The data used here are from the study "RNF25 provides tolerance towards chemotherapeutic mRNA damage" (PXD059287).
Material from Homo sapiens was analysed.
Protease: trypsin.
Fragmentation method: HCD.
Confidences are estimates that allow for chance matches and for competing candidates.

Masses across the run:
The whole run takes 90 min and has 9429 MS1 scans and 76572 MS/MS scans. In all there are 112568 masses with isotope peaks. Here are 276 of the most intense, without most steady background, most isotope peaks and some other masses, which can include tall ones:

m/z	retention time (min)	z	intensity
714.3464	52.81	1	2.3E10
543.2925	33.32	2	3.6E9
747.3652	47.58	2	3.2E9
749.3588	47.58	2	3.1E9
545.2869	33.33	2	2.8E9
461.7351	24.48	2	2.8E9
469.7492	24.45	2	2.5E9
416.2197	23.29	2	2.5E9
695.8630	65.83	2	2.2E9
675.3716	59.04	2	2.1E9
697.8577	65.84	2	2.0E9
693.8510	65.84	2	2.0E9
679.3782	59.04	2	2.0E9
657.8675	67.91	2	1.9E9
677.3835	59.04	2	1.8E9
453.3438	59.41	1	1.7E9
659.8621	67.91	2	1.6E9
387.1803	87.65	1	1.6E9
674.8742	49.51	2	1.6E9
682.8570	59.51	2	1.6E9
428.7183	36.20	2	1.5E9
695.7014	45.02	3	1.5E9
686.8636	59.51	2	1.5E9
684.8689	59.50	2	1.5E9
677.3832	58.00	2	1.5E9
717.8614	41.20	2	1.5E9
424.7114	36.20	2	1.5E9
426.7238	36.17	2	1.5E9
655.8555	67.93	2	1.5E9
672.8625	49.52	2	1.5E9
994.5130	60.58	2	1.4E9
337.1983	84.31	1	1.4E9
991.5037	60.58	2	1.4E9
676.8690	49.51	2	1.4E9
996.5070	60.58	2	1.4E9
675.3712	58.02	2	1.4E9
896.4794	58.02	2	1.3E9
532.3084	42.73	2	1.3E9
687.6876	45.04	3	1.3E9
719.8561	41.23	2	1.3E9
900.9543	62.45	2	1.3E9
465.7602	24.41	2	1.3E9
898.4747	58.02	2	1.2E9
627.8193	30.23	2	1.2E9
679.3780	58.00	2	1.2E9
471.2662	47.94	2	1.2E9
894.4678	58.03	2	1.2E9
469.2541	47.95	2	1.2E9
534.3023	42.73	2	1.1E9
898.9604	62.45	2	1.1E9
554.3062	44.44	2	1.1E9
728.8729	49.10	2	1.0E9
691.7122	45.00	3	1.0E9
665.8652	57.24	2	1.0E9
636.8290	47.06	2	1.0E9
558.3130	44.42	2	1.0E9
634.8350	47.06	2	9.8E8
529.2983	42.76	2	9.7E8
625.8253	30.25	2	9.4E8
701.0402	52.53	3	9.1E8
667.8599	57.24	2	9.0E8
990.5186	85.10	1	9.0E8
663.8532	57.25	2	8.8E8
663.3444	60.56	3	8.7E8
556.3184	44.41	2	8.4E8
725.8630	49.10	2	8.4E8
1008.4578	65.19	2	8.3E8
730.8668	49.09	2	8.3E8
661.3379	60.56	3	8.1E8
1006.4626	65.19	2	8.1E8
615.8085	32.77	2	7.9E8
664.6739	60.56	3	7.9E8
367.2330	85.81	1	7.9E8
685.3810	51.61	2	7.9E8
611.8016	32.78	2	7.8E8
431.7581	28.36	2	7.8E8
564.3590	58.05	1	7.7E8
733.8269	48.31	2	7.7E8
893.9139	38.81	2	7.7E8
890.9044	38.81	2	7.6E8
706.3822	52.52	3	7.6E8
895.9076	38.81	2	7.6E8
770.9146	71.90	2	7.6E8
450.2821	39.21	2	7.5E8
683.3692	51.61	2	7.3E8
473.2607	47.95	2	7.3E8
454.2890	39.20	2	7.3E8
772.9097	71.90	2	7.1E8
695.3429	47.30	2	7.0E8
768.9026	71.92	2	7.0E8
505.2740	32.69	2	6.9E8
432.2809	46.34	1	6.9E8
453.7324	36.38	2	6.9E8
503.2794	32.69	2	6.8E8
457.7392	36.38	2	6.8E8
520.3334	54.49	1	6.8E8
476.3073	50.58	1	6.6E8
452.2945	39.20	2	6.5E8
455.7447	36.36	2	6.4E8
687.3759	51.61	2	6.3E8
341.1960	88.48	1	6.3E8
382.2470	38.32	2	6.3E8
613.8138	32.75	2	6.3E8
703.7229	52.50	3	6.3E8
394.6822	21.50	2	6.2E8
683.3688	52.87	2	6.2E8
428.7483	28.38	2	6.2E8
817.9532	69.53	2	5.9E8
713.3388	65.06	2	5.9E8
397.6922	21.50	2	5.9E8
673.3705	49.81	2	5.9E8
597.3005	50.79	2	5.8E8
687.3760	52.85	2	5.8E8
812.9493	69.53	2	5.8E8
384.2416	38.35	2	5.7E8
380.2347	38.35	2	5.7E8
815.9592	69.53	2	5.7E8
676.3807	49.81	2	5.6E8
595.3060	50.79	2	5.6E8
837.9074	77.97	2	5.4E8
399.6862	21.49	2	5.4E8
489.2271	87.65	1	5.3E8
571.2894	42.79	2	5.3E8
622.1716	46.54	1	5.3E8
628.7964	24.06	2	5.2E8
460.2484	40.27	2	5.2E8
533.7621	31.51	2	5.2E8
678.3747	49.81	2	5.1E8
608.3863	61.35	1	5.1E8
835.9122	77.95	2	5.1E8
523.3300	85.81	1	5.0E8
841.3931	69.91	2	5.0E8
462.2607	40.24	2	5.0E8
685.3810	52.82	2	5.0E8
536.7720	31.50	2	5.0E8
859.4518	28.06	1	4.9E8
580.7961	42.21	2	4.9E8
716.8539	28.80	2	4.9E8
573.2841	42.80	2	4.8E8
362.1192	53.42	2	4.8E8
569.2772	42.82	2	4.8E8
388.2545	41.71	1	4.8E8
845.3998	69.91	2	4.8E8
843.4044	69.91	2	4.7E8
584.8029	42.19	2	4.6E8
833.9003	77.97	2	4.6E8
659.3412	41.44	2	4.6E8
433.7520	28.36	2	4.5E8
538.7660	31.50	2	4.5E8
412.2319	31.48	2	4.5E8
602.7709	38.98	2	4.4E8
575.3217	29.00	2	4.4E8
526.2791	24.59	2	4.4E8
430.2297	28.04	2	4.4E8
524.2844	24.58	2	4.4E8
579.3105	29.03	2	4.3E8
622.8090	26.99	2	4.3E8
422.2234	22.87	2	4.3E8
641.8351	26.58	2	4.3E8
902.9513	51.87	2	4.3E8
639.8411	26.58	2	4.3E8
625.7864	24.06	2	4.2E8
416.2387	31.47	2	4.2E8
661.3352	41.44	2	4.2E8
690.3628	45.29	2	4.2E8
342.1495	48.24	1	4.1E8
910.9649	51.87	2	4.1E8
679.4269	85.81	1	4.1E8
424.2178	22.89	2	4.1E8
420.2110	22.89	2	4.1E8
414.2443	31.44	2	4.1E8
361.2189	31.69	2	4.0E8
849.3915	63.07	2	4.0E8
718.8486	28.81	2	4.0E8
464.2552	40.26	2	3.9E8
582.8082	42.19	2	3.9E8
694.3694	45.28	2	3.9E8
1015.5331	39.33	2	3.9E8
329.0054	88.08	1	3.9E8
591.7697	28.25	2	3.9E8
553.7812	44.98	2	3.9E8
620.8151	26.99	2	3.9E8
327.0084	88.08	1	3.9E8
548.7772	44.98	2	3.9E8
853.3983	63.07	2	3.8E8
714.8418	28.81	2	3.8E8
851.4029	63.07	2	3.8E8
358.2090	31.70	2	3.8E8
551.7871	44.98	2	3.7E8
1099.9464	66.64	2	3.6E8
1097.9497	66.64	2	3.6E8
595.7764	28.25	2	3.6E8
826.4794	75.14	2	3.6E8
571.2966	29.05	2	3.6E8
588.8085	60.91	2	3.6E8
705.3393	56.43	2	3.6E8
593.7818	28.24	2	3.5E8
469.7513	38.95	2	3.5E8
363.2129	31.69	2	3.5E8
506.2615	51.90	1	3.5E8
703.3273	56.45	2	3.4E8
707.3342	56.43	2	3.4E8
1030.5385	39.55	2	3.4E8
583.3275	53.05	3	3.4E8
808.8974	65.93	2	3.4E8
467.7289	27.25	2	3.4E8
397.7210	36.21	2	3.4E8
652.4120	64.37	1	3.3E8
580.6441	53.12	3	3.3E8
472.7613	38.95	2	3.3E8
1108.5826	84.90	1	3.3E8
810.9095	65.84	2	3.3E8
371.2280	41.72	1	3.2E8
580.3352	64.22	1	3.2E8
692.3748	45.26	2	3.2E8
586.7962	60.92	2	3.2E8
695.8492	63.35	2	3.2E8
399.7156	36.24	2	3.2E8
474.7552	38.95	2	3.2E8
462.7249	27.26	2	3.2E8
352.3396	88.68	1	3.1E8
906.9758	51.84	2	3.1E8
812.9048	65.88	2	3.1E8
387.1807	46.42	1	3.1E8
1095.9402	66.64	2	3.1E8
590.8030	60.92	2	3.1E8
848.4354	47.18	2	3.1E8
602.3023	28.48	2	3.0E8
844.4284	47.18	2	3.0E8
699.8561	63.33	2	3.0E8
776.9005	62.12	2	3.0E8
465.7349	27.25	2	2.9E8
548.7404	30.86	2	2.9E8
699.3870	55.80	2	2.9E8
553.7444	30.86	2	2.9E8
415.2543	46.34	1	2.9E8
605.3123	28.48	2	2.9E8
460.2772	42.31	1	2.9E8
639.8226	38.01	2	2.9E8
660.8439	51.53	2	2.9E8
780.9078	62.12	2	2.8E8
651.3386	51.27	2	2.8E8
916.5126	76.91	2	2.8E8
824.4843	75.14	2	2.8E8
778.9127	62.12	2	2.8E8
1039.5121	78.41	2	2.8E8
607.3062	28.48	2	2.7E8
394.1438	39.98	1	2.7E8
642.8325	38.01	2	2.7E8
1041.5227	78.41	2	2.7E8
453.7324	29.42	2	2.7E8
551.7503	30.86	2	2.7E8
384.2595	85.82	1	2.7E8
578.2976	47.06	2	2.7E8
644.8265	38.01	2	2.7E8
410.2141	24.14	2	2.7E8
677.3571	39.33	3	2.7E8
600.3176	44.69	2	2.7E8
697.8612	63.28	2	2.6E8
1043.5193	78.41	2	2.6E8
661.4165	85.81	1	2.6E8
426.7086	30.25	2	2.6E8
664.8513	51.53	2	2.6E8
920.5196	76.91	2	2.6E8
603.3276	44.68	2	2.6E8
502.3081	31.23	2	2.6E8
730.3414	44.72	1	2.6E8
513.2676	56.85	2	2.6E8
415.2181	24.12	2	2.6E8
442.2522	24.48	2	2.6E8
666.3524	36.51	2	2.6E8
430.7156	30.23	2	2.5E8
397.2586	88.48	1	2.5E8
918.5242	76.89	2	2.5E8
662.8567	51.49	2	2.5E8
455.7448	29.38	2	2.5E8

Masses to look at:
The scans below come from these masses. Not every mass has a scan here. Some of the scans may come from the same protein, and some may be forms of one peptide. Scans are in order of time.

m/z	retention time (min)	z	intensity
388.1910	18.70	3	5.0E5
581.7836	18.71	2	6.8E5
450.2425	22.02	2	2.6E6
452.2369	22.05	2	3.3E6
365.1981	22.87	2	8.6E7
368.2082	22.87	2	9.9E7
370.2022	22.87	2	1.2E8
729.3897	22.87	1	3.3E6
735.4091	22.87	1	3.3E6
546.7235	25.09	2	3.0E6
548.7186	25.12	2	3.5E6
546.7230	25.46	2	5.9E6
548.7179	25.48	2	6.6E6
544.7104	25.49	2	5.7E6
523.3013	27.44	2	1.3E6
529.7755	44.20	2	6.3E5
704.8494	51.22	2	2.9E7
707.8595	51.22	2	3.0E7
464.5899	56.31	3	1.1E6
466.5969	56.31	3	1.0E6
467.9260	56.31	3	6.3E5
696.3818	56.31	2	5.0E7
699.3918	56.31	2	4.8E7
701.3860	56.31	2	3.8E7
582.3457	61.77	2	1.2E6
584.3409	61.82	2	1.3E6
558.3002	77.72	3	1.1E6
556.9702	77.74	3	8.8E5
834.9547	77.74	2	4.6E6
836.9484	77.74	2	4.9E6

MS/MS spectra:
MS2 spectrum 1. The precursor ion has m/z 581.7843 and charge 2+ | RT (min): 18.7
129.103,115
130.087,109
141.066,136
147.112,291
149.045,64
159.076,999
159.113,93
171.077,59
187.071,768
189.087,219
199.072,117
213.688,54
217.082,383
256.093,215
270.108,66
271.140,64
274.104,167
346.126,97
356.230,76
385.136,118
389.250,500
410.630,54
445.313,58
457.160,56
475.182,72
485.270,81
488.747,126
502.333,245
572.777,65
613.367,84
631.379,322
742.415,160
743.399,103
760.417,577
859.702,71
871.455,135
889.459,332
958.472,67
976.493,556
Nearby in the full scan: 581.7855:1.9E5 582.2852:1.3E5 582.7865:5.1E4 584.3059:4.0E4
Matched peaks: y1 +K = 147.112; y2 +K[GG] = 389.250; y3 +L = 502.333; y4 +E = 631.379; y5 +E = 760.417; y6 +E = 889.459; y7 +S = 976.493; y7++ = 488.747; b2 +DA = 187.071; b3 +S = 274.104; y1-H2O = 129.103; y1-NH3 = 130.087; y4-H2O = 613.367; y5-NH3 = 743.399; y6-H2O = 871.455; b3-H2O = 256.093; b4-H2O = 385.136; a2 = 159.076; parent-H2O++ = 572.777; int(SE-CO) = 189.087; int(SE-H2O) = 199.072; int(SE) = 217.082; int(SEE) = 346.126; int(LK[GG]) = 356.230; int(ELK[GG]) = 485.270
ID: DASEEELK[GG]K [99%]
Protein: DnaJ homolog subfamily C member 21 (DNAJC21, Q5F1R6)

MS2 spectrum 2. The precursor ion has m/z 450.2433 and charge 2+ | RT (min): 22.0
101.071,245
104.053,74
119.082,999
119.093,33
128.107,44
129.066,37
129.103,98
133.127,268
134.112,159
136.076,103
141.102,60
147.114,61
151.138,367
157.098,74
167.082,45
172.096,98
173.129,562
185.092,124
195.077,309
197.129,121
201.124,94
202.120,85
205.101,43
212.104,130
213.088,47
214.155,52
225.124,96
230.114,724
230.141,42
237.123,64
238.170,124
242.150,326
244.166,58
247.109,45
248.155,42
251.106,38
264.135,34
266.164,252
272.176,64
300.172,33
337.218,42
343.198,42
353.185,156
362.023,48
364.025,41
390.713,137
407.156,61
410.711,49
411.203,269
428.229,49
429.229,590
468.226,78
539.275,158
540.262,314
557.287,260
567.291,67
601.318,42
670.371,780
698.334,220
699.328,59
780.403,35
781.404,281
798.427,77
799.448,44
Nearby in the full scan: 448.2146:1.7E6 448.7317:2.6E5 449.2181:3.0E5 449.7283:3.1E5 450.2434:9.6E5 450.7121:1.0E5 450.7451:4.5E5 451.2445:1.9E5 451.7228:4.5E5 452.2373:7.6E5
Matched peaks: y1 +K[Label:2H(4)] = 151.138; y2 +D = 266.164; y3 +Y = 429.229; y4 +Q = 557.287; y5 +I = 670.371; y6 +Q = 798.427; b2 +TQ = 230.114; b3 +I = 343.198; y1-H2O = 133.127; y1-NH3 = 134.112; y2-H2O = 248.155; y4-H2O = 539.275; y4-NH3 = 540.262; y6-NH3 = 781.404; y6-H2O++ = 390.713; b2-H2O = 212.104; b2-NH3 = 213.088; a2 = 202.120; int(QI-CO) = 214.155; int(QI) = 242.150; int(QYD) = 407.156; immonium Q = 101.071; immonium Y = 136.076
ID: TQIQYDK[Label:2H(4)] [99%]
Protein: Tripartite motif-containing protein 5 (TRIM5, Q9C035)

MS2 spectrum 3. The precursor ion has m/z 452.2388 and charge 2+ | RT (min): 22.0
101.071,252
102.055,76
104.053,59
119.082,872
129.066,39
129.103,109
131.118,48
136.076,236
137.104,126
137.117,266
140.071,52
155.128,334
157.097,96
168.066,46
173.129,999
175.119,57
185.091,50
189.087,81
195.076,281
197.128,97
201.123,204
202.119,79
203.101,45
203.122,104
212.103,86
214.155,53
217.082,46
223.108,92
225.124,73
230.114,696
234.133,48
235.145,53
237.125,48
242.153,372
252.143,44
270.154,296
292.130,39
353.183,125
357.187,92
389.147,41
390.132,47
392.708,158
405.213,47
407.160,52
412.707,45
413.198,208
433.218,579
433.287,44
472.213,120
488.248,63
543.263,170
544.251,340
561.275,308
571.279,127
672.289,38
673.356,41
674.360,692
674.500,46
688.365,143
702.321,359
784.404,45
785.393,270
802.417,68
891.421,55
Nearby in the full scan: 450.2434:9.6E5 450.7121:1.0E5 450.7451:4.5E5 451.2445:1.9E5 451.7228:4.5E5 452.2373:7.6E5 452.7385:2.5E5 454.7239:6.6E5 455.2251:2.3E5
Relative to scan 2, this peptide measures about 3.99 Da heavier. The peaks in common include scan 2's b2. Moved by the same mass: that scan's y1 to 155.128, y2 to 270.154, y3 to 433.218, y4 to 561.275, y5 to 674.360.
Matched peaks: y1 +K[Label:13C(6)15N(2)] = 155.128; y2 +D = 270.154; y3 +Y = 433.218; y4 +Q = 561.275; y5 +I = 674.360; y6 +Q = 802.417; b2 +TQ = 230.114; y1-H2O = 137.117; y2-H2O = 252.143; y4-H2O = 543.263; y4-NH3 = 544.251; y6-H2O = 784.404; y6-NH3 = 785.393; y6-H2O++ = 392.708; b2-H2O = 212.103; a2 = 202.119; int(QY) = 292.130; int(IQY) = 405.213; immonium Q = 101.071; immonium Y = 136.076
ID: TQIQYDK[Label:13C(6)15N(2)] [99%]
Protein: Tripartite motif-containing protein 5 (TRIM5, Q9C035)

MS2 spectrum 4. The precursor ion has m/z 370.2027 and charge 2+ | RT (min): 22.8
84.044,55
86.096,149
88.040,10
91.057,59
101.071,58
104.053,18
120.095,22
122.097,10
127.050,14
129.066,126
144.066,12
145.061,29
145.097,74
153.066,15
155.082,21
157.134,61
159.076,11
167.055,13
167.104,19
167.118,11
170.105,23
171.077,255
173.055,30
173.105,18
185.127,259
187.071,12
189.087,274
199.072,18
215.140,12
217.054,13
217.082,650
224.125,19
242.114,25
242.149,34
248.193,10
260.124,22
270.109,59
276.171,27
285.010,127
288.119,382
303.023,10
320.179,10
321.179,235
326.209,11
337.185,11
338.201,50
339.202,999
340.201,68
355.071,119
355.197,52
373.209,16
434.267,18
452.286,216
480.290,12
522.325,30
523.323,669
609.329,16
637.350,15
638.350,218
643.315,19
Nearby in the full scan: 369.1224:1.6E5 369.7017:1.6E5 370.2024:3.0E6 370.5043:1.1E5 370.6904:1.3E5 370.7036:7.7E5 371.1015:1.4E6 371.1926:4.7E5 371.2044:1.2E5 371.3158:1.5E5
Matched peaks: y1 +R[Label:13C(6)15N(4)] = 185.127; y2 +G = 242.149; y3 +P = 339.202; y4 +I = 452.286; y5 +A = 523.323; y6 +D = 638.350; b2 +TD = 217.082; b3 +A = 288.119; y1-H2O = 167.118; b2-H2O = 199.072; b3-H2O = 270.109; a2 = 189.087; a3 = 260.124; int(PG) = 155.082; int(DA-CO) = 159.076; int(DA) = 187.071; immonium L/I = 86.096; immonium D = 88.040
ID: TDAIPGR[Label:13C(6)15N(4)] [99%]
Protein: Cytochrome c oxidase subunit 2 (MT-CO2, P00403)

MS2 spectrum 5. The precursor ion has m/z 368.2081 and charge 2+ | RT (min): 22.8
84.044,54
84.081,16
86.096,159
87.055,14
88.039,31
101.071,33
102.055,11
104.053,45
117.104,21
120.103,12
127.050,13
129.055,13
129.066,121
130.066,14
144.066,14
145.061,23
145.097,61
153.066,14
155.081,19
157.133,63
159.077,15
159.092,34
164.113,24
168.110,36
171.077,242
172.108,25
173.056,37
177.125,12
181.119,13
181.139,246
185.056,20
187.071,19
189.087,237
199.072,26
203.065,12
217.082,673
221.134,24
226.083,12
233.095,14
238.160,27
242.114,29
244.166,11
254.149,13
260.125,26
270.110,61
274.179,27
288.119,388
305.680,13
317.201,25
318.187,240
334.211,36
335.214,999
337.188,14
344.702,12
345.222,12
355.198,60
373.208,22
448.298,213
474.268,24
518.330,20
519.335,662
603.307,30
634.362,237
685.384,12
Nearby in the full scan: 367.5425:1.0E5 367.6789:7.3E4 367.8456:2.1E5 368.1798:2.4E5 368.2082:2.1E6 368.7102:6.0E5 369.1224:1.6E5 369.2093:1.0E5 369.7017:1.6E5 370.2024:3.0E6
Compared with scan 4, this peptide measures about 3.99 Da lighter. The peaks in common include scan 4's b2 and b3. Moved by the same mass: that scan's y1 to 181.139, y2 to 238.160, y3 to 335.214, y4 to 448.298, y5 to 519.335.
Matched peaks: y1 +R[Label:13C(6)] = 181.139; y2 +G = 238.160; y3 +P = 335.214; y4 +I = 448.298; y5 +A = 519.335; y6 +D = 634.362; b2 +TD = 217.082; b3 +A = 288.119; y1-NH3 = 164.113; y2-NH3 = 221.134; y3-H2O = 317.201; y3-NH3 = 318.187; b2-H2O = 199.072; b3-H2O = 270.110; a2 = 189.087; a3 = 260.125; int(PG) = 155.081; int(DA-CO) = 159.077; int(DA) = 187.071; immonium L/I = 86.096; immonium D = 88.039
ID: TDAIPGR[Label:13C(6)] [99%]
Protein: Cytochrome c oxidase subunit 2 (MT-CO2, P00403)

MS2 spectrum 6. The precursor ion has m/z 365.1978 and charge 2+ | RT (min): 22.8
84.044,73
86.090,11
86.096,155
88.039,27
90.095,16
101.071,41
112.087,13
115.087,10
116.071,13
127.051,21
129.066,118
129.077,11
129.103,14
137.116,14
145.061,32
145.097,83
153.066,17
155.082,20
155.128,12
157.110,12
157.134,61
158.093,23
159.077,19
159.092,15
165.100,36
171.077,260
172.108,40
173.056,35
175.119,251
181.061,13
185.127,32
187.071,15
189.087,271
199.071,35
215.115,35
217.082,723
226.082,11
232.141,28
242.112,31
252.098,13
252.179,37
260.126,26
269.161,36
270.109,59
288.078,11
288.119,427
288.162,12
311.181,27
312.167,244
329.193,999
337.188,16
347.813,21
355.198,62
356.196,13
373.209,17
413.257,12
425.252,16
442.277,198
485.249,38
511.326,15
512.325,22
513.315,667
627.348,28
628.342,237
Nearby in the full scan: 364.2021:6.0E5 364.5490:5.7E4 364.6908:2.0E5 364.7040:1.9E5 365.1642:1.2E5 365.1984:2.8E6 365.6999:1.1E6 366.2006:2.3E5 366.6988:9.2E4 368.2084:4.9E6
Compared with scan 5, the neutral mass is about 6.02 Da lighter. Shared peaks include that scan's b2 and b3. Shifted by that mass: that scan's y1 to 175.119, y2 to 232.141, y3 to 329.193, y4 to 442.277, y5 to 513.315.
Matched peaks: y1 +R = 175.119; y2 +G = 232.141; y3 +P = 329.193; y4 +I = 442.277; y5 +A = 513.315; y6 +D = 628.342; b2 +TD = 217.082; b3 +A = 288.119; y1-H2O = 157.110; y1-NH3 = 158.093; y2-NH3 = 215.115; y3-H2O = 311.181; y3-NH3 = 312.167; y4-NH3 = 425.252; b2-H2O = 199.071; b3-H2O = 270.109; a2 = 189.087; a3 = 260.126; parent-H2O++ = 356.196; int(PG) = 155.082; int(AI-CO) = 157.134; int(DA-CO) = 159.077; int(AI) = 185.127; int(DA) = 187.071; immonium L/I = 86.096; immonium D = 88.039; immonium R-NH3 = 112.087
ID: TDAIPGR [99%]
Protein: Cytochrome c oxidase subunit 2 (MT-CO2, P00403)

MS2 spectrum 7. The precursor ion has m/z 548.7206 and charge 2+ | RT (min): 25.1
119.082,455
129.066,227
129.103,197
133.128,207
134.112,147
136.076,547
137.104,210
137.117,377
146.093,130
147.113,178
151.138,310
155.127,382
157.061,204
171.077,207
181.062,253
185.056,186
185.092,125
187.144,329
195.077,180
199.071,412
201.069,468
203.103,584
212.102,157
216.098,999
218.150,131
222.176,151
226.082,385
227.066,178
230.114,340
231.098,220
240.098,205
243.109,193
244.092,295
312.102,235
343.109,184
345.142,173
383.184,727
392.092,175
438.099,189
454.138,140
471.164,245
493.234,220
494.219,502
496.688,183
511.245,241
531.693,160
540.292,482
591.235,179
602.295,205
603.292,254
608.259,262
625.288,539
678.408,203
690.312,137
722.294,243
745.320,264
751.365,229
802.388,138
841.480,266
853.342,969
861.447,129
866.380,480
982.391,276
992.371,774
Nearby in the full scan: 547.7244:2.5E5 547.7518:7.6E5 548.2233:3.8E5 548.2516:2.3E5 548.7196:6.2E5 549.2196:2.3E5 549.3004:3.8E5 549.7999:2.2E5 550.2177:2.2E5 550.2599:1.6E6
Matched peaks: y1 +K[+8.0142] = 155.127; y2 +C[+125.0477] = 383.184; y3 +Q = 511.245; y4 +N = 625.288; y5 +C[+125.0477] = 853.342; y6 +E = 982.391; b2 +NE = 244.092; y1-H2O = 137.117; y3-H2O = 493.234; y3-NH3 = 494.219; y4-NH3 = 608.259; b2-H2O = 226.082; b2-NH3 = 227.066; b3-H2O = 454.138; a2 = 216.098; int(C[+125.0477]NQ) = 471.164
ID: NEC[+125.0477]NQC[+125.0477]K[+8.0142] [90%]
Protein: RNA-binding protein FUS (FUS, P35637)

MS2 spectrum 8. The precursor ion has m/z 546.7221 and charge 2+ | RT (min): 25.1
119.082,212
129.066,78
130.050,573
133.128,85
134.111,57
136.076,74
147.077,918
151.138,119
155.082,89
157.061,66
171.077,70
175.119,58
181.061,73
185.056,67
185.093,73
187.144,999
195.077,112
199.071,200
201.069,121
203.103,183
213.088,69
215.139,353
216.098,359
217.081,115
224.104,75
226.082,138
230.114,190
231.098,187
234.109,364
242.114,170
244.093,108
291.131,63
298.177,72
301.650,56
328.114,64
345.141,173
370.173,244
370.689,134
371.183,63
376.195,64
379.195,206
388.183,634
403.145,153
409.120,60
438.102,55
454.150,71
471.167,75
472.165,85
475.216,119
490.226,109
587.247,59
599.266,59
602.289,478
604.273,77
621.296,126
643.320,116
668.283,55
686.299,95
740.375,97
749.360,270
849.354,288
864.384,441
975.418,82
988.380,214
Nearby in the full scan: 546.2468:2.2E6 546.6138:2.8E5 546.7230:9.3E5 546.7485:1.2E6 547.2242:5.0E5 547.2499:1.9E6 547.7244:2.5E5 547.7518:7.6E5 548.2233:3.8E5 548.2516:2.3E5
Relative to scan 7, the neutral mass is about 4.00 Da lighter. Recurring here: that scan's b2. Shifted by that mass: that scan's y2 to 379.195, y4 to 621.296, y5 to 849.354.
Matched peaks: y1 +K[+4.0251] = 151.138; y2 +C[+125.0477] = 379.195; y4 +NQ = 621.296; y5 +C[+125.0477] = 849.354; b2 +NE = 244.093; y1-H2O = 133.128; y1-NH3 = 134.111; y3-NH3 = 490.226; y4-NH3 = 604.273; b2-H2O = 226.082; a2 = 216.098
ID: NEC[+125.0477]NQC[+125.0477]K[+4.0251] [65%]
Protein: RNA-binding protein FUS (FUS, P35637), if the peptide is right

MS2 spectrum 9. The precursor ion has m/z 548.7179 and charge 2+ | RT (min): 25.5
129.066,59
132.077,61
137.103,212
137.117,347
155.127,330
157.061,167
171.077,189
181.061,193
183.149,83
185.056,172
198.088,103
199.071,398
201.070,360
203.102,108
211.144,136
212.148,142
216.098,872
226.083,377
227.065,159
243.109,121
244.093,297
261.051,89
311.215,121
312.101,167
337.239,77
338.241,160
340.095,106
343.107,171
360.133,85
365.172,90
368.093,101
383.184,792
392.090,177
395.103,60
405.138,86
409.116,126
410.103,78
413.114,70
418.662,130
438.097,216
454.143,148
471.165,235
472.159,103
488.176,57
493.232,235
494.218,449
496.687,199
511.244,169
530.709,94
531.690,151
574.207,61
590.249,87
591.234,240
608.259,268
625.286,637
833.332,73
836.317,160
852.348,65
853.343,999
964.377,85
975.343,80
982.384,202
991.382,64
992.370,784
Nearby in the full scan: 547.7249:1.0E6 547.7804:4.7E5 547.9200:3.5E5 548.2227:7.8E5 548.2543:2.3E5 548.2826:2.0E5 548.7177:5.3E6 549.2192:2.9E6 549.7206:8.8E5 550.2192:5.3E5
Same precursor as scan 7 and at about the same time. The peaks in common include scan 7's b2, y1, y2, y3, y4, y5 and y6.
Matched peaks: y1 +K[+8.0142] = 155.127; y2 +C[+125.0477] = 383.184; y3 +Q = 511.244; y4 +N = 625.286; y5 +C[+125.0477] = 853.343; y6 +E = 982.384; b2 +NE = 244.093; y1-H2O = 137.117; y2-H2O = 365.172; y3-H2O = 493.232; y3-NH3 = 494.218; y4-NH3 = 608.259; y5-NH3 = 836.317; y5-NH3++ = 418.662; y6-H2O = 964.377; b2-H2O = 226.083; b2-NH3 = 227.065; b3-H2O = 454.143; a2 = 216.098; int(NQ) = 243.109; int(C[+125.0477]N) = 343.107; int(C[+125.0477]NQ) = 471.165
ID: NEC[+125.0477]NQC[+125.0477]K[+8.0142] [90%]
Protein: RNA-binding protein FUS (FUS, P35637)

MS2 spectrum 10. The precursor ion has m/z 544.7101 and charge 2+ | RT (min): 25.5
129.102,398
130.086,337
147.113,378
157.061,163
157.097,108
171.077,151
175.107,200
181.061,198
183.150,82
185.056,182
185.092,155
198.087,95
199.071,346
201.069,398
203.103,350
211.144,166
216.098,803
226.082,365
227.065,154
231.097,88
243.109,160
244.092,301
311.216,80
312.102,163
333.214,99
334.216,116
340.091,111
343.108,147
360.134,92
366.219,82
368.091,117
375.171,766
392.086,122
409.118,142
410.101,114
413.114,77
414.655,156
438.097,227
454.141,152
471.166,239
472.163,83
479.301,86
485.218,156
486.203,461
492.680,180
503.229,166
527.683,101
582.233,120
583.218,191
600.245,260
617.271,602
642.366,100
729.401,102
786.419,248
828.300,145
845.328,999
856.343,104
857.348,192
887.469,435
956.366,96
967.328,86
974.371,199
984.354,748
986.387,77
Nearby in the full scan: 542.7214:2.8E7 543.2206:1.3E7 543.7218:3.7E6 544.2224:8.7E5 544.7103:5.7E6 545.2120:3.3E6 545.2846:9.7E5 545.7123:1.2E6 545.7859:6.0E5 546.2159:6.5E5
Against scan 9, the neutral mass is about 8.02 Da lighter. Shared peaks include that scan's b2. Shifted by that mass: scan 9's y1 to 147.113, y2 to 375.171, y3 to 503.229, y4 to 617.271, y5 to 845.328.
Matched peaks: y1 +K = 147.113; y2 +C[+125.0477] = 375.171; y3 +Q = 503.229; y4 +N = 617.271; y5 +C[+125.0477] = 845.328; y6 +E = 974.371; b2 +NE = 244.092; y1-H2O = 129.102; y1-NH3 = 130.086; y3-H2O = 485.218; y3-NH3 = 486.203; y4-NH3 = 600.245; y5-NH3 = 828.300; y5-NH3++ = 414.655; y6-H2O = 956.366; b2-H2O = 226.082; b2-NH3 = 227.065; b3-H2O = 454.141; a2 = 216.098; int(NQ) = 243.109; int(C[+125.0477]N) = 343.108; int(C[+125.0477]NQ) = 471.166
ID: NEC[+125.0477]NQC[+125.0477]K [90%]
Protein: RNA-binding protein FUS (FUS, P35637)

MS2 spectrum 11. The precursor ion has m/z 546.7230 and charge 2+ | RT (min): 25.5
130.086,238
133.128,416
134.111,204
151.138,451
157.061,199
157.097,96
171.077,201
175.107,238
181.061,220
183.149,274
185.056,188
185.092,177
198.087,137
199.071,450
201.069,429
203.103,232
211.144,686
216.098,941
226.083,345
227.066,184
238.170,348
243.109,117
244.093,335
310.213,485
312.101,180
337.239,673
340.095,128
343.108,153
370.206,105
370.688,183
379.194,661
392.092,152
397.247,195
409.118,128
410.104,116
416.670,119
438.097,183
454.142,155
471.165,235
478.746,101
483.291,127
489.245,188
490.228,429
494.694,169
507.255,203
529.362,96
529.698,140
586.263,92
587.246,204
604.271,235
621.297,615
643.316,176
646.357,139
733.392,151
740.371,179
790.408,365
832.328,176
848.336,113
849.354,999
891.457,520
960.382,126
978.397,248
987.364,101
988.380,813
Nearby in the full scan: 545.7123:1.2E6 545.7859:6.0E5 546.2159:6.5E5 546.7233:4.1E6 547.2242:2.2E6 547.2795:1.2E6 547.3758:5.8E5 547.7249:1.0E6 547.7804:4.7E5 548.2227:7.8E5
Against scan 10, this peptide measures about 4.03 Da heavier. Shared peaks include scan 10's b2. Moved by the same mass: that scan's y1 to 151.138, y2 to 379.194, y3 to 507.255, y4 to 621.297, y5 to 849.354.
Matched peaks: y1 +K[+4.0251] = 151.138; y2 +C[+125.0477] = 379.194; y3 +Q = 507.255; y4 +N = 621.297; y5 +C[+125.0477] = 849.354; y6 +E = 978.397; b2 +NE = 244.093; y1-H2O = 133.128; y1-NH3 = 134.111; y3-H2O = 489.245; y3-NH3 = 490.228; y4-NH3 = 604.271; y5-NH3 = 832.328; y5-NH3++ = 416.670; y6-H2O = 960.382; b2-H2O = 226.083; b2-NH3 = 227.066; b3-H2O = 454.142; a2 = 216.098; int(C[+125.0477]NQ) = 471.165
ID: NEC[+125.0477]NQC[+125.0477]K[+4.0251] [90%]
Protein: RNA-binding protein FUS (FUS, P35637)

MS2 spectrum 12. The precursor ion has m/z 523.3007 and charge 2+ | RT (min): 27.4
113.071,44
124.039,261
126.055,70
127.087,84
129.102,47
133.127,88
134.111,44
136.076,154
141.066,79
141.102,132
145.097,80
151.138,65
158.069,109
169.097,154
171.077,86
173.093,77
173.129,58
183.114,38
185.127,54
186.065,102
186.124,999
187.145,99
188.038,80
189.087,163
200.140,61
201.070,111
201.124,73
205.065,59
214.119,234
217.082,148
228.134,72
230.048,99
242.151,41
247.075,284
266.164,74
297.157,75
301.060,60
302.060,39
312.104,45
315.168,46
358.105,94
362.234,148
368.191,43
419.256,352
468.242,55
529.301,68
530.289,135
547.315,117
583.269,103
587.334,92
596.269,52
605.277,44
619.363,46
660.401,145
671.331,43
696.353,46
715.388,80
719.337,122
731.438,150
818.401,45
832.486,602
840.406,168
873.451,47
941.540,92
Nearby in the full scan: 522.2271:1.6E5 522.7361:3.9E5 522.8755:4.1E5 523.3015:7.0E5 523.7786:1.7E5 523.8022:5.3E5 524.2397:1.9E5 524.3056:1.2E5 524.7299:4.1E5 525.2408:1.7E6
Matched peaks: y1 +K[Label:2H(4)] = 151.138; y4 +PGG = 362.234; y5 +G = 419.256; y6 +Q = 547.315; y7 +I = 660.401; y8 +A = 731.438; y9 +T = 832.486; b2 +NV = 214.119; b3 +T = 315.168; y1-H2O = 133.127; y1-NH3 = 134.111; y6-NH3 = 530.289; b3-H2O = 297.157; b4-H2O = 368.191; a2 = 186.124; int(TA-CO) = 145.097; int(TA) = 173.093; int(VT-CO) = 173.129; int(VT-H2O) = 183.114; int(AI) = 185.127; int(VT) = 201.124; int(IQ) = 242.151
ID: NVTAIQGPGGK[Label:2H(4)] [99%]
Protein: Isocitrate dehydrogenase [NAD] subunit alpha, mitochondrial (IDH3A, P50213)

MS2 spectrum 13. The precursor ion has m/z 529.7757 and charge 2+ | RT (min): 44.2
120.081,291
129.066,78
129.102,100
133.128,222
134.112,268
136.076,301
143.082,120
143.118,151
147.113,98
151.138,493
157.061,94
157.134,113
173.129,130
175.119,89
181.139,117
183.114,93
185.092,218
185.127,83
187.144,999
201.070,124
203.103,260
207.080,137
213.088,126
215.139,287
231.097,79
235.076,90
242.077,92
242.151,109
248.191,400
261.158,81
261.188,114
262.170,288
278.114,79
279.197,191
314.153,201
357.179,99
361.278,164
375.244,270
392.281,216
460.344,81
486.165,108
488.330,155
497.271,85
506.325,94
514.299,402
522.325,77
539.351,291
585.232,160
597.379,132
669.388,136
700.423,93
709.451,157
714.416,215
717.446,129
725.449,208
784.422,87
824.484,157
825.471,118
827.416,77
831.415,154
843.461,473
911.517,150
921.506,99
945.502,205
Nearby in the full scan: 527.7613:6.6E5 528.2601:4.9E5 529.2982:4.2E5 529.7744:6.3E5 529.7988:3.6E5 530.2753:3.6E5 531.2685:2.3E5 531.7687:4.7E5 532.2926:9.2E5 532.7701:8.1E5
Matched peaks: y1 +K[Label:2H(4)] = 151.138; y2 +Q = 279.197; y3 +L = 392.281; y4 +F = 539.351; y6 +GL = 709.451; y7 +D = 824.484; y8 +S = 911.517; b2 +M[Oxidation]S = 235.076; y1-H2O = 133.128; y1-NH3 = 134.112; y2-H2O = 261.188; y2-NH3 = 262.170; y4-NH3 = 522.325; a2 = 207.080; immonium F = 120.081
ID: M[Oxidation]SDGLFLQK[Label:2H(4)] [99%]
Protein: Isocitrate dehydrogenase [NAD] subunit alpha, mitochondrial (IDH3A, P50213)

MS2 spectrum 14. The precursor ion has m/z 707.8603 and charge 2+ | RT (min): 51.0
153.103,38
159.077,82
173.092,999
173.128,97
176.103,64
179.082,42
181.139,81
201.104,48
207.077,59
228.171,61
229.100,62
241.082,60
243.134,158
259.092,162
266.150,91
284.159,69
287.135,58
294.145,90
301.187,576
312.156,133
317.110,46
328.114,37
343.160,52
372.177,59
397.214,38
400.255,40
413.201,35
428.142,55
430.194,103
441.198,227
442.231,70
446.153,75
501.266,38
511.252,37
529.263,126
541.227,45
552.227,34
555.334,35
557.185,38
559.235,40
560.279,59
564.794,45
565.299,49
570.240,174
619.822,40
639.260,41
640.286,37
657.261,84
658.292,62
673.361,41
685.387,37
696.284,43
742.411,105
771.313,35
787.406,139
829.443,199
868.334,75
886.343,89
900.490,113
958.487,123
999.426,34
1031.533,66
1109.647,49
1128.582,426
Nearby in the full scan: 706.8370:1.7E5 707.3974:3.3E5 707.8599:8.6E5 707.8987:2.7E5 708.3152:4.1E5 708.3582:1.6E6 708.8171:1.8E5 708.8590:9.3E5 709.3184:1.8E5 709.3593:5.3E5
Matched peaks: y1 +R[Label:13C(6)] = 181.139; y3 +TD = 397.214; y4 +Y = 560.279; y5 +L = 673.361; y6 +N = 787.406; y7 +I = 900.490; y8 +M = 1031.533; y9 +P = 1128.582; y9++ = 564.794; b2 +TG = 159.077; b3 +Q = 287.135; y7-NH3++ = 442.231; y10-H2O++ = 619.822; y9++ isotope = 565.299
ID: TGQPMINLYTDR[Label:13C(6)] [99%]
Protein: RNA-binding protein FUS (FUS, P35637)

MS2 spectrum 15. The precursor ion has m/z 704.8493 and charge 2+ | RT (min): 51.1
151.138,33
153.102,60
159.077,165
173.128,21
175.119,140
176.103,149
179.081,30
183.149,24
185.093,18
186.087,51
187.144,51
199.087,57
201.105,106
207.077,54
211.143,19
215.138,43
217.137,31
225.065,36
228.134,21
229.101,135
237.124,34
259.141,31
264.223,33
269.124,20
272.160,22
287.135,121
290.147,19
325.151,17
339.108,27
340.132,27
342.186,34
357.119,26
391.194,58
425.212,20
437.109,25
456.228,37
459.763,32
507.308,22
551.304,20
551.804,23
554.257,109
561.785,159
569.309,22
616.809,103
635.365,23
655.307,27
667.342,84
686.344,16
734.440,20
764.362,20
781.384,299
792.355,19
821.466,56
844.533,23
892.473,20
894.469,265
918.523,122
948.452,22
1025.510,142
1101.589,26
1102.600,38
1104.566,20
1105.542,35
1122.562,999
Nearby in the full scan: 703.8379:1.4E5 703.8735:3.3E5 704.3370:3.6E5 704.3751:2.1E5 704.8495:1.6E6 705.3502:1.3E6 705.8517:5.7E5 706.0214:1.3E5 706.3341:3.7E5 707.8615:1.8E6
Against scan 14, this peptide measures about 6.02 Da lighter. The peaks in common include scan 14's b2 and b3. Moved by the same mass: that scan's y1 to 175.119, y3 to 391.194, y4 to 554.257, y5 to 667.342, y6 to 781.384.
Matched peaks: y1 +R = 175.119; y2 +D = 290.147; y3 +T = 391.194; y4 +Y = 554.257; y5 +L = 667.342; y6 +N = 781.384; y7 +I = 894.469; y8 +M = 1025.510; y9 +P = 1122.562; y9++ = 561.785; b2 +TG = 159.077; b3 +Q = 287.135; y6-NH3 = 764.362; y9-NH3 = 1105.542; y10-H2O++ = 616.809; b3-H2O = 269.124; a3 = 259.141; int(GQ) = 186.087; int(PM-CO) = 201.105; int(IN) = 228.134; int(PM) = 229.101; int(PMI) = 342.186; int(PMIN) = 456.228; int(PMINL) = 569.309
ID: TGQPMINLYTDR [99%]
Protein: RNA-binding protein FUS (FUS, P35637)

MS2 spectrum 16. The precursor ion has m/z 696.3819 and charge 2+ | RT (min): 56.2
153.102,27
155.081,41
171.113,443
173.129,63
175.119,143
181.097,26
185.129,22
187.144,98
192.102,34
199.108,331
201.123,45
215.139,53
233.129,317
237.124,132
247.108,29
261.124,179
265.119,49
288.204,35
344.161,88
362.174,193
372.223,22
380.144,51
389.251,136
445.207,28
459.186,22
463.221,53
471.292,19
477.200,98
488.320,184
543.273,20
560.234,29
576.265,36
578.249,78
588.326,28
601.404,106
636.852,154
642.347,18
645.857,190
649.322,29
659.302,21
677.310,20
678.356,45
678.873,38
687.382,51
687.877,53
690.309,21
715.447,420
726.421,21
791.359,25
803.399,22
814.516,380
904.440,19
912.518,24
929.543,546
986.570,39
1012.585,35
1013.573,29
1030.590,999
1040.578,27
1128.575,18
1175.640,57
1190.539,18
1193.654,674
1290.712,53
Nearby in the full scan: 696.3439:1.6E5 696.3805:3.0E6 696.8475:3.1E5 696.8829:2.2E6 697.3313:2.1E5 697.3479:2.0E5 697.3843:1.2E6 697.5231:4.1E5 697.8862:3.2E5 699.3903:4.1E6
Matched peaks: y1 +R = 175.119; y2 +I = 288.204; y3 +T = 389.251; y4 +V = 488.320; y5 +I = 601.404; y6 +N = 715.447; y7 +V = 814.516; y8 +D = 929.543; y9 +T = 1030.590; y10 +Y = 1193.654; y11 +P = 1290.712; y11++ = 645.857; b2 +TP = 199.108; b3 +Y = 362.174; b4 +T = 463.221; b5 +D = 578.249; b6 +V = 677.310; b7 +N = 791.359; b8 +I = 904.440; y3-NH3 = 372.223; y4-NH3 = 471.292; y8-NH3 = 912.518; y9-H2O = 1012.585; y9-NH3 = 1013.573; y10-H2O = 1175.640; y10-H2O++ = 588.326; y11-H2O++ = 636.852; b2-H2O = 181.097; b3-H2O = 344.161; b4-H2O = 445.207; b5-H2O = 560.234; b6-H2O = 659.302; a2 = 171.113; a6 = 649.322; parent-H2O++ = 687.382; int(VT-CO) = 173.129; int(TI-CO) = 187.144; int(VT) = 201.123; int(TI) = 215.139; int(PY-CO) = 233.129; int(YT-CO) = 237.124; int(YT-H2O) = 247.108; int(PY) = 261.124; int(YT) = 265.119; int(YTD) = 380.144; int(PYTD) = 477.200; int(PYTDV) = 576.265; int(PYTDVN) = 690.309
ID: TPYTDVNIVTIR [99%]
Protein: Isocitrate dehydrogenase [NAD] subunit alpha, mitochondrial (IDH3A, P50213)

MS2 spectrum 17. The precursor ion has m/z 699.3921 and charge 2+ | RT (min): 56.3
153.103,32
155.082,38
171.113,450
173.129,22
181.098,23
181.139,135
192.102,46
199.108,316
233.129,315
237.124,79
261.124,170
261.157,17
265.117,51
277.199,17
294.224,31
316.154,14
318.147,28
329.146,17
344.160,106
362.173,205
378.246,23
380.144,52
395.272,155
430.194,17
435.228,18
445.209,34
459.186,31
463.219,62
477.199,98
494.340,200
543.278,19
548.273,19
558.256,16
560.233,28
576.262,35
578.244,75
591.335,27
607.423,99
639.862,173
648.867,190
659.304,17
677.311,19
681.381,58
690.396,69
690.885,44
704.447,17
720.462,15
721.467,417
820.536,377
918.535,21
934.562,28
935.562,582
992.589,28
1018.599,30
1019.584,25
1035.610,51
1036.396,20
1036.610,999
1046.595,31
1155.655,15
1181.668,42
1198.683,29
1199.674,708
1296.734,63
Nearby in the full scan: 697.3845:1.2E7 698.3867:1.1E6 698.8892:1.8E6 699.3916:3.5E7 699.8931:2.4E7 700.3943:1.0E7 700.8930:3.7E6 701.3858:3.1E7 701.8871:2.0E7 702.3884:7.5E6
Compared with scan 16, this peptide measures about 6.02 Da heavier. The peaks in common include that scan's b2, b3, b4, b5 and b6. Moved by the same mass: scan 16's y1 to 181.139, y2 to 294.224, y3 to 395.272, y4 to 494.340, y5 to 607.423.
Matched peaks: y1 +R[Label:13C(6)] = 181.139; y2 +I = 294.224; y3 +T = 395.272; y4 +V = 494.340; y5 +I = 607.423; y6 +N = 721.467; y7 +V = 820.536; y8 +D = 935.562; y9 +T = 1036.610; y10 +Y = 1199.674; y11 +P = 1296.734; y11++ = 648.867; b2 +TP = 199.108; b3 +Y = 362.173; b4 +T = 463.219; b5 +D = 578.244; b6 +V = 677.311; y2-NH3 = 277.199; y3-NH3 = 378.246; y6-NH3 = 704.447; y8-NH3 = 918.535; y9-H2O = 1018.599; y9-NH3 = 1019.584; y10-H2O = 1181.668; y10-H2O++ = 591.335; y11-H2O++ = 639.862; b2-H2O = 181.098; b3-H2O = 344.160; b4-H2O = 445.209; b5-H2O = 560.233; b6-H2O = 659.304; a2 = 171.113; int(PY-CO) = 233.129; int(YT-CO) = 237.124; int(PY) = 261.124; int(YT) = 265.117; int(DVN) = 329.146; int(YTD) = 380.144; int(TDVN) = 430.194; int(PYTD) = 477.199
ID: TPYTDVNIVTIR[Label:13C(6)] [99%]
Protein: Isocitrate dehydrogenase [NAD] subunit alpha, mitochondrial (IDH3A, P50213)

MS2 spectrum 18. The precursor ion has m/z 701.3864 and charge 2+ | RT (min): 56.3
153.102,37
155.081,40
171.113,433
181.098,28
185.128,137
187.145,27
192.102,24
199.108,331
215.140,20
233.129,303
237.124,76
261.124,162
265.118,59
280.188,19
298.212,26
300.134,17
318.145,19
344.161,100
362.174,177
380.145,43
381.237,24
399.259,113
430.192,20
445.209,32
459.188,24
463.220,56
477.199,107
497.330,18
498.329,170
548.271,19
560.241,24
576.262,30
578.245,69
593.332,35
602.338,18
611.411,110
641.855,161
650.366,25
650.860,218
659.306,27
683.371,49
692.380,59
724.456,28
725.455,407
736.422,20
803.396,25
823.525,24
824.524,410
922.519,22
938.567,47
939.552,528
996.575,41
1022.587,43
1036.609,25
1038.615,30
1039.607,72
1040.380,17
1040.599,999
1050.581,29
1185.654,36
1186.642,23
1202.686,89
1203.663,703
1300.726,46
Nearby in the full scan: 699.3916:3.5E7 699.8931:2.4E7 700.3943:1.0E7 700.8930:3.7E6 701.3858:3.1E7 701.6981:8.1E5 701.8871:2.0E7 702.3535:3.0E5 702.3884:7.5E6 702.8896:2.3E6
Against scan 16, the neutral mass is about 10.01 Da heavier. Shared peaks include that scan's b2, b3, b4 and b5. Moved by the same mass: that scan's y1 to 185.128, y2 to 298.212, y3 to 399.259, y4 to 498.329, y5 to 611.411.
Matched peaks: y1 +R[Label:13C(6)15N(4)] = 185.128; y2 +I = 298.212; y3 +T = 399.259; y4 +V = 498.329; y5 +I = 611.411; y6 +N = 725.455; y7 +V = 824.524; y8 +D = 939.552; y9 +T = 1040.599; y10 +Y = 1203.663; y10++ = 602.338; y11 +P = 1300.726; y11++ = 650.860; b2 +TP = 199.108; b3 +Y = 362.174; b4 +T = 463.220; b5 +D = 578.245; y8-NH3 = 922.519; y9-H2O = 1022.587; y10-H2O = 1185.654; y10-NH3 = 1186.642; y10-H2O++ = 593.332; y11-H2O++ = 641.855; b2-H2O = 181.098; b3-H2O = 344.161; b4-H2O = 445.209; b5-H2O = 560.241; b6-H2O = 659.306; a2 = 171.113; parent-H2O++ = 692.380; int(TI-CO) = 187.145; int(TI) = 215.140; int(PY-CO) = 233.129; int(YT-CO) = 237.124; int(PY) = 261.124; int(YT) = 265.118; int(YTD) = 380.145; int(TDVN) = 430.192; int(PYTD) = 477.199
ID: TPYTDVNIVTIR[Label:13C(6)15N(4)] [99%]
Protein: Isocitrate dehydrogenase [NAD] subunit alpha, mitochondrial (IDH3A, P50213)

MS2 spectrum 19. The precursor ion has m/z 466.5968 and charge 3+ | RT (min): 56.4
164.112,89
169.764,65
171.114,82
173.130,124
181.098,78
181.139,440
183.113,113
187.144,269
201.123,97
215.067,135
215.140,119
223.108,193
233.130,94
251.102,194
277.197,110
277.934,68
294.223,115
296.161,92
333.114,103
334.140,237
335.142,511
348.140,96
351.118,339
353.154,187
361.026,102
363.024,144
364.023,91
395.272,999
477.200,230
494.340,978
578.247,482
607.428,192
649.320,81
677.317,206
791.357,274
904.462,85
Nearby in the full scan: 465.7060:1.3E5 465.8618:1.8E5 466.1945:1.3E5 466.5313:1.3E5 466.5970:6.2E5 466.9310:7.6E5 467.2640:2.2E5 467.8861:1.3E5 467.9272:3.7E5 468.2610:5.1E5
The same neutral mass as scan 17, in a different charge state and at about the same time. Shared peaks include scan 17's b5, b6, y1, y2, y3, y4 and y5.
Matched peaks: y1 +R[Label:13C(6)] = 181.139; y2 +I = 294.223; y3 +T = 395.272; y4 +V = 494.340; y5 +I = 607.428; b5 = 578.247; b6 +V = 677.317; b7 +N = 791.357; y1-NH3 = 164.112; y2-NH3 = 277.197; b2-H2O = 181.098; a2 = 171.114; a6 = 649.320; int(VT-CO) = 173.130; int(VT-H2O) = 183.113; int(TI-CO) = 187.144; int(VT) = 201.123; int(TI) = 215.140; int(PYTD) = 477.200
ID: TPYTDVNIVTIR[Label:13C(6)] [99%]
Protein: Isocitrate dehydrogenase [NAD] subunit alpha, mitochondrial (IDH3A, P50213)

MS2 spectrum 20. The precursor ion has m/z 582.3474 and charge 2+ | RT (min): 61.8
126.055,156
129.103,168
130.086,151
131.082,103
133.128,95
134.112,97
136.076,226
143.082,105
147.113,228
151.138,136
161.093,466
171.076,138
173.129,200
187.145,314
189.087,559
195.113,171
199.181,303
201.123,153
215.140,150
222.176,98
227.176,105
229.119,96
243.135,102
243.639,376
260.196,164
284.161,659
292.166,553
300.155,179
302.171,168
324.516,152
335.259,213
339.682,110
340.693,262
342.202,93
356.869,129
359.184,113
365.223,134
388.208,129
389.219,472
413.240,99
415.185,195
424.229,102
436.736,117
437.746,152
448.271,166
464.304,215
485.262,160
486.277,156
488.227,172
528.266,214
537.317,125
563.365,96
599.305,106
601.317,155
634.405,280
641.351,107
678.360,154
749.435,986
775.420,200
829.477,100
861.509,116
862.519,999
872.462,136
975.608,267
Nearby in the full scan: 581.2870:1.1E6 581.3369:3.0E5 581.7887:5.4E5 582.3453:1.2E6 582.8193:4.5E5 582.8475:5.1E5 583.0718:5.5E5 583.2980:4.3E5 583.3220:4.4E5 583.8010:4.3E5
Matched peaks: y1 +K[Label:2H(4)] = 151.138; y2 +A = 222.176; y3 +L = 335.259; y4 +E = 464.304; y5 +V = 563.365; y6 +A = 634.405; y7 +D = 749.435; y8 +I = 862.519; y9 +I = 975.608; b2 +TS = 189.087; b3 +I = 302.171; b6 +IDA = 601.317; y1-H2O = 133.128; y1-NH3 = 134.112; b2-H2O = 171.076; b3-H2O = 284.161; a2 = 161.093; int(SI-CO) = 173.129; int(II-CO) = 199.181; int(SI) = 201.123; int(EL-CO) = 215.140; int(II) = 227.176; int(ID) = 229.119; int(EL) = 243.135; int(IDA) = 300.155; int(IID) = 342.202; int(IIDA) = 413.240; int(DAVE) = 415.185
ID: TSIIDAVELAK[Label:2H(4)] [99%]
Protein: Single-strand DNA endonuclease ASTE1 (ASTE1, Q2TB18)

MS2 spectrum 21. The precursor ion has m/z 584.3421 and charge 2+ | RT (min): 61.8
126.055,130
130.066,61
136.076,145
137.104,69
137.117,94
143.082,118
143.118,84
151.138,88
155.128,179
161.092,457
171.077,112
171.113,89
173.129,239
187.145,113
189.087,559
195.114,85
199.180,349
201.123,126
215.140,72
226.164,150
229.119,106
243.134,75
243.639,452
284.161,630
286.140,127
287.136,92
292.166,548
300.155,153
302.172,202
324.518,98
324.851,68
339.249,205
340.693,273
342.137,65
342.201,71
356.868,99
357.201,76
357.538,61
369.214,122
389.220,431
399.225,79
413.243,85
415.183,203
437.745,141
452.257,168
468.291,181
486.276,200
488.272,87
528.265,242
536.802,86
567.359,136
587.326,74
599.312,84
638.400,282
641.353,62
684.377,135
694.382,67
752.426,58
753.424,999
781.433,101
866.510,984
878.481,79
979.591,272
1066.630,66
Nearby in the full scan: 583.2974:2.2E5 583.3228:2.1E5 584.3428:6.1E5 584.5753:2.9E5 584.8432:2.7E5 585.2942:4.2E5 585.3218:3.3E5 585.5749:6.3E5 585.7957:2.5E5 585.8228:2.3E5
Against scan 20, this peptide measures about 3.99 Da heavier. Recurring here: that scan's b2 and b3. Shifted by that mass: that scan's y1 to 155.128, y2 to 226.164, y3 to 339.249, y4 to 468.291, y5 to 567.359.
Matched peaks: y1 +K[Label:13C(6)15N(2)] = 155.128; y2 +A = 226.164; y3 +L = 339.249; y4 +E = 468.291; y5 +V = 567.359; y6 +A = 638.400; y7 +D = 753.424; y8 +I = 866.510; y9 +I = 979.591; y10 +S = 1066.630; b2 +TS = 189.087; b3 +I = 302.172; y1-H2O = 137.117; b2-H2O = 171.077; b3-H2O = 284.161; a2 = 161.092; int(AV-CO) = 143.118; int(AV) = 171.113; int(SI-CO) = 173.129; int(SI) = 201.123; int(EL-CO) = 215.140; int(ID) = 229.119; int(EL) = 243.134; int(DAV) = 286.140; int(IDA) = 300.155; int(IID) = 342.201; int(IDAV) = 399.225; int(IIDA) = 413.243; int(DAVE) = 415.183
ID: TSIIDAVELAK[Label:13C(6)15N(2)] [99%]
Protein: Single-strand DNA endonuclease ASTE1 (ASTE1, Q2TB18)

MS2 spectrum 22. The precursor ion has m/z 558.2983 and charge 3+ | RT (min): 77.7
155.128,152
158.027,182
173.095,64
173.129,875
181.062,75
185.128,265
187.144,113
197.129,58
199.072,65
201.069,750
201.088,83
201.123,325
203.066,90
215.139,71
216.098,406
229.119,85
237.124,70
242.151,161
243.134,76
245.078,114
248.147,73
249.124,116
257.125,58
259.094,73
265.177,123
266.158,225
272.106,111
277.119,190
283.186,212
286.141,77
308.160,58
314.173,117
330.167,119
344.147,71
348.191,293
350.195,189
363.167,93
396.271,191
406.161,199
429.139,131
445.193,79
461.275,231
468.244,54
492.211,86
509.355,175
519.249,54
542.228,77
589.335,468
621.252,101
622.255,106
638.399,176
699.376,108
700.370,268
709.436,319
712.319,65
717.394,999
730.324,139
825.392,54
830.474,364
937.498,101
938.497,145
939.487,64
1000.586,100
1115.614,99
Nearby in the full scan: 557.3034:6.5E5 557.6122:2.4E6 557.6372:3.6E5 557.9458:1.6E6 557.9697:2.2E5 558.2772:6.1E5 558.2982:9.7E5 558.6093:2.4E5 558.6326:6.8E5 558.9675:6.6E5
Matched peaks: y1 +R[Label:13C(6)15N(4)] = 185.128; y2 +Y = 348.191; y3 +I = 461.275; y4 +Q = 589.335; y5 +Q = 717.394; y6 +I = 830.474; y8 +GL = 1000.586; y9 +D = 1115.614; b2 +TV = 201.123; b3 +E = 330.167; b4 +D = 445.193; b7 +LDG = 730.324; y5-NH3 = 700.370; b7-H2O = 712.319; b8-H2O = 825.392; a2 = 173.129; int(VE) = 229.119; int(IQ) = 242.151; int(ED) = 245.078; int(QQ) = 257.125; int(LDG) = 286.141; int(VED) = 344.147
ID: TVEDLDGLIQQIYR[Label:13C(6)15N(4)] [99%]
Protein: A-kinase anchor protein 8-like (AKAP8L, Q9ULX6)

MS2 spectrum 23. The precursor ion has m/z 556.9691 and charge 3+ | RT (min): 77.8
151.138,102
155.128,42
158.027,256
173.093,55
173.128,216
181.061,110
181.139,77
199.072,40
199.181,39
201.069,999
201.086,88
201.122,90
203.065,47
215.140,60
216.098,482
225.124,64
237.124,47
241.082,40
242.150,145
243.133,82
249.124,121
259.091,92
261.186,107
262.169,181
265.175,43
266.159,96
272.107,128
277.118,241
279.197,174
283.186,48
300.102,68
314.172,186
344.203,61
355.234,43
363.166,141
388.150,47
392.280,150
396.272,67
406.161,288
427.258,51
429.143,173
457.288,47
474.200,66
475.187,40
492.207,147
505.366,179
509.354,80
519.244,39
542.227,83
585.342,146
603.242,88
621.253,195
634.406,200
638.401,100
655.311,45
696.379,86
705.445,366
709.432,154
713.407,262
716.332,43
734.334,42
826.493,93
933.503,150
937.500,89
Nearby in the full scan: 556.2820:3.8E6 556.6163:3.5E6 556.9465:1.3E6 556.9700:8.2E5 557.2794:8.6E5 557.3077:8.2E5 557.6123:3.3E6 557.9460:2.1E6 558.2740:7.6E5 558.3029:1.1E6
Compared with scan 22, this peptide measures about 3.99 Da lighter. Shared peaks include that scan's b2. Shifted by that mass: scan 22's y1 to 181.139, y2 to 344.203, y3 to 457.288, y4 to 585.342, y5 to 713.407.
Matched peaks: y1 +R[Label:13C(6)] = 181.139; y2 +Y = 344.203; y3 +I = 457.288; y4 +Q = 585.342; y5 +Q = 713.407; y6 +I = 826.493; b2 +TV = 201.122; y5-NH3 = 696.379; a2 = 173.128
ID: TVEDLDGLIQQIYR[Label:13C(6)] [90%]
Protein: A-kinase anchor protein 8-like (AKAP8L, Q9ULX6)

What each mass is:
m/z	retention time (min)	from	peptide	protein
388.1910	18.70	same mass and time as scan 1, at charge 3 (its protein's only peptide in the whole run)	DASEEELK[GG]K	DNAJC21 (rests on one peptide)
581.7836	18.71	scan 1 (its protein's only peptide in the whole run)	DASEEELK[GG]K	DNAJC21 (rests on one peptide)
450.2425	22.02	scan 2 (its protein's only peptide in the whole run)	TQIQYDK[Label:2H(4)]	TRIM5 (rests on one peptide)
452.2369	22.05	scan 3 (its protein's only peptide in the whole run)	TQIQYDK[Label:13C(6)15N(2)]	TRIM5 (rests on one peptide)
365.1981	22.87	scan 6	TDAIPGR	MT-CO2
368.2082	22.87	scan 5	TDAIPGR[Label:13C(6)]	MT-CO2
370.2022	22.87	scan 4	TDAIPGR[Label:13C(6)15N(4)]	MT-CO2
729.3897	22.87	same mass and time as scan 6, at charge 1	TDAIPGR	MT-CO2
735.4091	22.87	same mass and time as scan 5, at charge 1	TDAIPGR[Label:13C(6)]	MT-CO2
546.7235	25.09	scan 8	NEC[+125.0477]NQC[+125.0477]K[+4.0251] (uncertain)	FUS, if the peptide is right
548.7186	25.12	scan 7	NEC[+125.0477]NQC[+125.0477]K[+8.0142]	FUS
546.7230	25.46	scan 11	NEC[+125.0477]NQC[+125.0477]K[+4.0251]	FUS
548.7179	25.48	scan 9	NEC[+125.0477]NQC[+125.0477]K[+8.0142]	FUS
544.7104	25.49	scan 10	NEC[+125.0477]NQC[+125.0477]K	FUS
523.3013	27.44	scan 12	NVTAIQGPGGK[Label:2H(4)]	IDH3A
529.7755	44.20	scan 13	M[Oxidation]SDGLFLQK[Label:2H(4)]	IDH3A
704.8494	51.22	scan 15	TGQPMINLYTDR	FUS
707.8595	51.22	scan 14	TGQPMINLYTDR[Label:13C(6)]	FUS
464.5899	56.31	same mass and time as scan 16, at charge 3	TPYTDVNIVTIR	IDH3A
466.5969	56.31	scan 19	TPYTDVNIVTIR[Label:13C(6)]	IDH3A
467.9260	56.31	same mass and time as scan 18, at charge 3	TPYTDVNIVTIR[Label:13C(6)15N(4)]	IDH3A
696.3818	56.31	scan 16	TPYTDVNIVTIR	IDH3A
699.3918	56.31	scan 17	TPYTDVNIVTIR[Label:13C(6)]	IDH3A
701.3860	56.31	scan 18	TPYTDVNIVTIR[Label:13C(6)15N(4)]	IDH3A
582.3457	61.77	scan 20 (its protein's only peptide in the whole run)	TSIIDAVELAK[Label:2H(4)]	ASTE1 (rests on one peptide)
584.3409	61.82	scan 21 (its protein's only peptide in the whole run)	TSIIDAVELAK[Label:13C(6)15N(2)]	ASTE1 (rests on one peptide)
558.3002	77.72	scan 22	TVEDLDGLIQQIYR[Label:13C(6)15N(4)]	AKAP8L
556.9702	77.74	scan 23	TVEDLDGLIQQIYR[Label:13C(6)]	AKAP8L
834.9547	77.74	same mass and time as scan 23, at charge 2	TVEDLDGLIQQIYR[Label:13C(6)]	AKAP8L
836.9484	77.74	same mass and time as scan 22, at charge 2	TVEDLDGLIQQIYR[Label:13C(6)15N(4)]	AKAP8L

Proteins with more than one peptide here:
- Scans 7, 9, 10, 11, 14 and 15: 2 peptides of RNA-binding protein FUS (FUS, P35637). These scans cover residues 317-328 and 442-448 of its 526 residues. Scan 8 may belong here too.
- Scans 12, 13, 16, 17, 18 and 19: 3 peptides of Isocitrate dehydrogenase [NAD] subunit alpha, mitochondrial (IDH3A, P50213). These scans cover residues 67-77, 135-146 and 206-214 of its 366 residues.